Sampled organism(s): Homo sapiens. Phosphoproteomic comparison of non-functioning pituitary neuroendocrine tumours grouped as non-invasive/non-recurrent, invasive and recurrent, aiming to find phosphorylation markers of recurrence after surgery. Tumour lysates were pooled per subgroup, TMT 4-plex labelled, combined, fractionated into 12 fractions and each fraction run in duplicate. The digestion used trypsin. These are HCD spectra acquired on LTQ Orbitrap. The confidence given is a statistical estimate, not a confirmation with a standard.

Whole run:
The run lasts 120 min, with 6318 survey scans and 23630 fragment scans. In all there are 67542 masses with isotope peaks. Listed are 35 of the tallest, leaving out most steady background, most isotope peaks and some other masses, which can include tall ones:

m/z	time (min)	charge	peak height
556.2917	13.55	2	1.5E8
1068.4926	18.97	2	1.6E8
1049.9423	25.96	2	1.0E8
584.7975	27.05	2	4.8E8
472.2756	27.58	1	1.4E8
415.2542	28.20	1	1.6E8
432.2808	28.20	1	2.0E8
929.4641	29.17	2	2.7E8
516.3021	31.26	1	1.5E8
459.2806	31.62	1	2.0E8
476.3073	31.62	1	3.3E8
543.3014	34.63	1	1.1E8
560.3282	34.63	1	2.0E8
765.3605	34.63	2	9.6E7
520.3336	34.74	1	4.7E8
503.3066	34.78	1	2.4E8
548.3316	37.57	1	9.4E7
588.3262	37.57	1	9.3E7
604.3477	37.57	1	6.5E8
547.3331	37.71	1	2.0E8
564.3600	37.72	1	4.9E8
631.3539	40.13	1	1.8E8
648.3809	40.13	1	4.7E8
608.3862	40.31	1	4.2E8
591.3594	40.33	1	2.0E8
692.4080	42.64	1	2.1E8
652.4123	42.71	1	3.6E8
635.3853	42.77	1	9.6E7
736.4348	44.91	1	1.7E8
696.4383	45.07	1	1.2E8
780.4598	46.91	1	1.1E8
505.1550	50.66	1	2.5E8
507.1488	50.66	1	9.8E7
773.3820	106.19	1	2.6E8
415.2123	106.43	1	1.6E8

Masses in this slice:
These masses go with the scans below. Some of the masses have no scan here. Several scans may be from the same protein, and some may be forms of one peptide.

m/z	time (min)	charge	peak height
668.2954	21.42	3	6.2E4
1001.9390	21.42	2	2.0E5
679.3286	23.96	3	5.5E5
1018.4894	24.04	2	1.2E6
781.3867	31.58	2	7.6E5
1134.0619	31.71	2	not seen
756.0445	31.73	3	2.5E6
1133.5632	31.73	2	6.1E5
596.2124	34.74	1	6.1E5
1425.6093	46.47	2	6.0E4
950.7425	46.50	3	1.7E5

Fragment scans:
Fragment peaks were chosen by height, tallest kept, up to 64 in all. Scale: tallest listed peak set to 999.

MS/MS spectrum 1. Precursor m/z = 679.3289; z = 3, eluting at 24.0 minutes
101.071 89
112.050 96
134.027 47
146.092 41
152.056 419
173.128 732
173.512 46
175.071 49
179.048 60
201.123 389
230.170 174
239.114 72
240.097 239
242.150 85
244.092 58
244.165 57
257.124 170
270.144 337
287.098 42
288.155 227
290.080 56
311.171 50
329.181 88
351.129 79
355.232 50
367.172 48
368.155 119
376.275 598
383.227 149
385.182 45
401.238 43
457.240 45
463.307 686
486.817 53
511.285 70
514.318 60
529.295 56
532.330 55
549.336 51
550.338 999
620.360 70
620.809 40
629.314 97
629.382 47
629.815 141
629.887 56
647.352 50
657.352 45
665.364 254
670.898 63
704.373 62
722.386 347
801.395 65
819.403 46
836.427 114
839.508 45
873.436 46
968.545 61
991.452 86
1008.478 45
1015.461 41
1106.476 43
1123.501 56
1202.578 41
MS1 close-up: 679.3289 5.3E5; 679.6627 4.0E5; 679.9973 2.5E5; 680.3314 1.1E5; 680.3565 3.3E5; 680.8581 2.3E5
Ions assigned: 101.071 imm Q, 173.128 a(2), 175.071 int(SS), 201.123 b(2), 230.170 cleaved tag, 242.150 int(LQ), 244.092 int(QD), 257.124 int(QQ), 270.144 b(3)-H2O, 287.098 int(GDN), 288.155 b(3), 311.171 int(SLQ-H2O), 329.181 int(SLQ), 376.275 y(1), 383.227 b(4)-H2O, 385.182 int(QQQ), 401.238 b(4), 457.240 int(SLQQ), 463.307 y(2), 511.285 b(5)-H2O, 529.295 b(5), 532.330 y(3)-H2O, 550.338 y(3), 647.352 y(4)-H2O, 657.352 b(6), 665.364 y(4), 704.373 y(5)-H2O, 722.386 y(5), 819.403 y(6)-NH3, 836.427 y(6), 991.452 y(8)-NH3, 1008.478 y(8), 1106.476 y(9)-NH3, 1123.501 y(9)
Proposed sequence: SLSLQQQQDGDNGDSSK[+229.1629], very strong

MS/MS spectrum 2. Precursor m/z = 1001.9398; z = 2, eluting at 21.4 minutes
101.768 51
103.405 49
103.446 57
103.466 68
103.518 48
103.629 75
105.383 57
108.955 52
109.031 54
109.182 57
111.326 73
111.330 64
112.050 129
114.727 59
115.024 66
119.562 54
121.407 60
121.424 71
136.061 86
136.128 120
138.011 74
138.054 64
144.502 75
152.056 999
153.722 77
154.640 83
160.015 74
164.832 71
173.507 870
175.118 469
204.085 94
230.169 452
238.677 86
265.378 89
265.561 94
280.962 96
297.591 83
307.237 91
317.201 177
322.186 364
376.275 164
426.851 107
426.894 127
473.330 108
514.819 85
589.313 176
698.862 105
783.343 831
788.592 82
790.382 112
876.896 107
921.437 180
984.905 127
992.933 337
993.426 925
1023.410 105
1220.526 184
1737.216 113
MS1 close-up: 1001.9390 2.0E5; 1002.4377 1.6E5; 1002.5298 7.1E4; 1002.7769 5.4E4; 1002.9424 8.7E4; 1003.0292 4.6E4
Ions assigned: 175.118 y(1), 230.169 cleaved tag, 317.201 b(1), 322.186 y(2), 589.313 b(4), 783.343 y(6), 790.382 b(6), 992.933 parent-H2O^2+, 993.426 parent-NH3^2+, 1220.526 b(10)
Proposed sequence: [+229.1629]-SSGQSNNNSDTC[+57.0215]AEFR, strong

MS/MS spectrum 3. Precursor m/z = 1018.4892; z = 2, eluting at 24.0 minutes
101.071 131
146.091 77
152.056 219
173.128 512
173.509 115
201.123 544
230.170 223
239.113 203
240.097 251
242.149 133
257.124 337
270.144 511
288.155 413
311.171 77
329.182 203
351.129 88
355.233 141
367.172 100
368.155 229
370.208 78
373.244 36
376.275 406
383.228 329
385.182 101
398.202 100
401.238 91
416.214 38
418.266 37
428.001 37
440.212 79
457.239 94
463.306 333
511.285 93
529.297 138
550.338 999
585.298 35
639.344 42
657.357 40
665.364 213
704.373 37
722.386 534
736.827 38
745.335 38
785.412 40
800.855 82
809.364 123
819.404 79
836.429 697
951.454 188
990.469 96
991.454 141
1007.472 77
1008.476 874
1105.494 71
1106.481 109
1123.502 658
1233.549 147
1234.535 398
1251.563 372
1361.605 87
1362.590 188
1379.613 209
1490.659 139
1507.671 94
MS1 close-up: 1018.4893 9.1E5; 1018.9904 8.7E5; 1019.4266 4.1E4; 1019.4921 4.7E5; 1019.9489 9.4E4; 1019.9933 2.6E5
The same neutral mass as scan 1, in a different charge state and at about the same time. Shared peaks include that scan's y(1), y(2), y(3), y(4), y(5), y(6), y(8) and y(9).
Ions assigned: 101.071 imm Q, 173.128 a(2), 201.123 b(2), 230.170 cleaved tag, 242.149 int(LQ), 257.124 int(QQ), 270.144 b(3)-H2O, 288.155 b(3), 311.171 int(SLQ-H2O), 329.182 int(SLQ), 370.208 int(LQQ), 373.244 a(4), 376.275 y(1), 383.228 b(4)-H2O, 385.182 int(QQQ), 401.238 b(4), 457.239 int(SLQQ), 463.306 y(2), 511.285 b(5)-H2O, 529.297 b(5), 550.338 y(3), 639.344 b(6)-H2O, 657.357 b(6), 665.364 y(4), 704.373 y(5)-H2O, 722.386 y(5), 745.335 y(12)-H2O^2+, 785.412 b(7), 809.364 y(13)-H2O^2+, 819.404 y(6)-NH3, 836.429 y(6), 951.454 y(7), 990.469 y(8)-H2O, 991.454 y(8)-NH3, 1008.476 y(8), 1105.494 y(9)-H2O, 1106.481 y(9)-NH3, 1123.502 y(9), 1233.549 y(10)-H2O, 1234.535 y(10)-NH3, 1251.563 y(10), 1361.605 y(11)-H2O, 1362.590 y(11)-NH3, 1379.613 y(11), 1490.659 y(12)-NH3, 1507.671 y(12)
Proposed sequence: SLSLQQQQDGDNGDSSK[+229.1629], very strong

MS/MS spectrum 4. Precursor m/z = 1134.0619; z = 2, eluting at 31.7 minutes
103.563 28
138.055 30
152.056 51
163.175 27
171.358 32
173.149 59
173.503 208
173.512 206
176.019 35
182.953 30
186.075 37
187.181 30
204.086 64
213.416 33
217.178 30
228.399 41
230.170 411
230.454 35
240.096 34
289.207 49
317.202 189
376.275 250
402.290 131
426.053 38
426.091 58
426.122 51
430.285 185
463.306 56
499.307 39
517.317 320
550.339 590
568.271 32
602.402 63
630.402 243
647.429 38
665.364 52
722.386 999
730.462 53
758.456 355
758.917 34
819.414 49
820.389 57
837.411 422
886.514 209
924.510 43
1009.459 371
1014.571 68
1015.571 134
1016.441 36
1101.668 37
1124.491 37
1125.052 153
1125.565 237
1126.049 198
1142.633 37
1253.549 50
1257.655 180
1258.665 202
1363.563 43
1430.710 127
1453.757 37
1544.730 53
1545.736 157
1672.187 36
Ions assigned: 230.170 cleaved tag, 289.207 a(1), 317.202 b(1), 376.275 y(1), 402.290 a(2), 430.285 b(2), 463.306 y(2), 499.307 b(3)-H2O, 517.317 b(3), 550.339 y(3), 602.402 a(4), 630.402 b(4), 665.364 y(4), 722.386 y(5), 730.462 a(5), 758.456 b(5), 820.389 y(6)-NH3, 837.411 y(6), 886.514 b(6), 1009.459 y(8), 1014.571 b(7), 1015.571 b(7) M+1, 1124.491 y(9), 1125.052 parent-NH3^2+, 1142.633 b(8), 1257.655 b(9), 1258.665 b(9) M+1, 1363.563 y(11)-NH3, 1544.730 b(12), 1545.736 b(12) M+1
Proposed sequence: [+229.1629]-SLSLQQQQDGDN[+0.9840]GDSSK[+229.1629] isolated at M+1, strong

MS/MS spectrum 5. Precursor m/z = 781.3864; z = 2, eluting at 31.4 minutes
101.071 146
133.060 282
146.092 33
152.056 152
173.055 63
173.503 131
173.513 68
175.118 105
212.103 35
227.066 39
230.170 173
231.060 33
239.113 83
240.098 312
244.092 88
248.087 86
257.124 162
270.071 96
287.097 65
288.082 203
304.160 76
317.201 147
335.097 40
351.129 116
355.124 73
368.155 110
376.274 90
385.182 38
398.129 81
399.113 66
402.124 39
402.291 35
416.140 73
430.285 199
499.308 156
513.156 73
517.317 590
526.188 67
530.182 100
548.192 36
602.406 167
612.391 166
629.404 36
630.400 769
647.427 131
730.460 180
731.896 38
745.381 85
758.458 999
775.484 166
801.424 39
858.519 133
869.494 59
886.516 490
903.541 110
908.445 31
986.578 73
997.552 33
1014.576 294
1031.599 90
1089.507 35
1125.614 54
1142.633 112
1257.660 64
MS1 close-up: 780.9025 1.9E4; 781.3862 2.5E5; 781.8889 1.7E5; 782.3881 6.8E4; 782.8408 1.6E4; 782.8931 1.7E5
Ions assigned: 101.071 imm Q, 133.060 y(1), 173.055 int(DG), 230.170 cleaved tag, 231.060 y(2)-NH3, 244.092 int(QD), 248.087 y(2), 257.124 int(QQ), 287.097 y(3)-H2O, 288.082 y(3)-NH3, 317.201 b(1), 385.182 int(QQQ), 402.124 y(4)-H2O, 402.291 a(2), 416.140 int(QDGD), 430.285 b(2), 499.308 b(3)-H2O, 517.317 b(3), 530.182 y(5)-H2O, 548.192 y(5), 602.406 a(4), 612.391 b(4)-H2O, 630.400 b(4), 730.460 a(5), 758.458 b(5), 858.519 a(6), 869.494 b(6)-NH3, 886.516 b(6), 986.578 a(7), 997.552 b(7)-NH3, 1014.576 b(7), 1125.614 b(8)-NH3, 1142.633 b(8), 1257.660 b(9)
Proposed sequence: [+229.1629]-SLSLQQQQDGDN, very strong

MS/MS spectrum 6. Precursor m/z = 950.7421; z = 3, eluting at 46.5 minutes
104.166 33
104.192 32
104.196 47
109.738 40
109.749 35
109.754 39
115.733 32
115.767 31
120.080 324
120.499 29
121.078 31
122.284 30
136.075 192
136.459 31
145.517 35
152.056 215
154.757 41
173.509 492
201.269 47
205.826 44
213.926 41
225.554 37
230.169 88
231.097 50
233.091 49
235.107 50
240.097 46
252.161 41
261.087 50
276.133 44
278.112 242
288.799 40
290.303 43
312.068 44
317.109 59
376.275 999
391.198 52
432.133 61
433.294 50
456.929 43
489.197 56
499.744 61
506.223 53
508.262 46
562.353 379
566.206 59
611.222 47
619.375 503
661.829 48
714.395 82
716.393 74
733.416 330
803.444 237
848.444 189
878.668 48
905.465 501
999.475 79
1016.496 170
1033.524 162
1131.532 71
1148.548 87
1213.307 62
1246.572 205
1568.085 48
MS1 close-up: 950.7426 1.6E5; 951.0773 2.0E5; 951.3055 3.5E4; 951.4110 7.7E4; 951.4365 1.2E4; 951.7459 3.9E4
Ions assigned: 120.080 imm F, 136.075 imm Y, 230.169 cleaved tag, 231.097 int(ET), 261.087 b(2)-NH3, 278.112 b(2), 317.109 int(GSGD), 376.275 y(1), 391.198 b(3), 489.197 b(4)-NH3, 506.223 b(4), 508.262 y(7)-H2O^2+, 562.353 y(2), 619.375 y(3), 716.393 y(4)-NH3, 733.416 y(4), 848.444 y(5), 905.465 y(6), 1016.496 y(7)-NH3, 1033.524 y(7), 1131.532 y(8)-NH3, 1148.548 y(8)
Proposed sequence: YNLDEETTSAGSGDDFDQGDNGWK[+229.1629], strong

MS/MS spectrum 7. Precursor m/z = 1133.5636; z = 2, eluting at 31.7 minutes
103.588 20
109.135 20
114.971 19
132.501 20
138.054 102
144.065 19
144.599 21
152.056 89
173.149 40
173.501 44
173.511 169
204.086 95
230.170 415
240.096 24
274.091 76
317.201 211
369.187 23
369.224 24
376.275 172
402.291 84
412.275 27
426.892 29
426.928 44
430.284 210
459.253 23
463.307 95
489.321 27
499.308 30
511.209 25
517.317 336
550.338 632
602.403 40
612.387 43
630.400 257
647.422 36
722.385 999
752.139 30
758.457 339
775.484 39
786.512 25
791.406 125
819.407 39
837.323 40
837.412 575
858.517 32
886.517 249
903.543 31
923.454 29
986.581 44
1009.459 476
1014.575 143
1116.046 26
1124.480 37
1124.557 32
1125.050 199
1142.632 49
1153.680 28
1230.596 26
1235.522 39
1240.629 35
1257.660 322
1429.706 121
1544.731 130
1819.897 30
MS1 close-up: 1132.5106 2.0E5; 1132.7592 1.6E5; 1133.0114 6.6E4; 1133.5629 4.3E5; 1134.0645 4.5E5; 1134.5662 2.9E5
Against scan 1, the neutral mass is about 230.15 Da heavier. The peaks in common include scan 1's y(1), y(2), y(3) and y(5).
Ions assigned: 230.170 cleaved tag, 317.201 b(1), 376.275 y(1), 402.291 a(2), 412.275 b(2)-H2O, 430.284 b(2), 463.307 y(2), 489.321 a(3), 499.308 b(3)-H2O, 517.317 b(3), 550.338 y(3), 602.403 a(4), 612.387 b(4)-H2O, 630.400 b(4), 722.385 y(5), 758.457 b(5), 819.407 y(6)-H2O, 837.412 y(6), 858.517 a(6), 886.517 b(6), 986.581 a(7), 1009.459 y(8), 1014.575 b(7), 1124.480 y(9), 1124.557 parent-H2O^2+, 1125.050 parent-NH3^2+, 1142.632 b(8), 1235.522 y(10)-NH3, 1240.629 b(9)-NH3, 1257.660 b(9), 1429.706 b(11), 1544.731 b(12)
Proposed sequence: [+229.1629]-SLSLQQQQDGDN[+0.9840]GDSSK[+229.1629], very strong

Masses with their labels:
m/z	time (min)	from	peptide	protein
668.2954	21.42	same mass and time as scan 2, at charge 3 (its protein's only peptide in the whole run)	[+229.1629]-SSGQSNNNSDTC[+57.0215]AEFR	ITGB1BP1 (rests on one peptide)
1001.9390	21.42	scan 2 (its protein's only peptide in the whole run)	[+229.1629]-SSGQSNNNSDTC[+57.0215]AEFR	ITGB1BP1 (rests on one peptide)
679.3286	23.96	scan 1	SLSLQQQQDGDNGDSSK[+229.1629]	USP47
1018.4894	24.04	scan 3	SLSLQQQQDGDNGDSSK[+229.1629]	USP47
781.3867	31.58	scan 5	[+229.1629]-SLSLQQQQDGDN	USP47
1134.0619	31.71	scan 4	[+229.1629]-SLSLQQQQDGDN[+0.9840]GDSSK[+229.1629] isolated at M+1	USP47
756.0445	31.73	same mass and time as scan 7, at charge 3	[+229.1629]-SLSLQQQQDGDN[+0.9840]GDSSK[+229.1629]	USP47
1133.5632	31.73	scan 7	[+229.1629]-SLSLQQQQDGDN[+0.9840]GDSSK[+229.1629]	USP47
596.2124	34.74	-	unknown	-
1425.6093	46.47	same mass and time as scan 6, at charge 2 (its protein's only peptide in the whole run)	YNLDEETTSAGSGDDFDQGDNGWK[+229.1629]	TM9SF1 (rests on one peptide)
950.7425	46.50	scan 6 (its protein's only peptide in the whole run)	YNLDEETTSAGSGDDFDQGDNGWK[+229.1629]	TM9SF1 (rests on one peptide)

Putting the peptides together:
- Scans 1, 3, 4, 5 and 7: 2 peptides of Ubiquitin carboxyl-terminal hydrolase 47 (USP47, Q96K76). These scans cover residues 882-898 of its 1375 residues.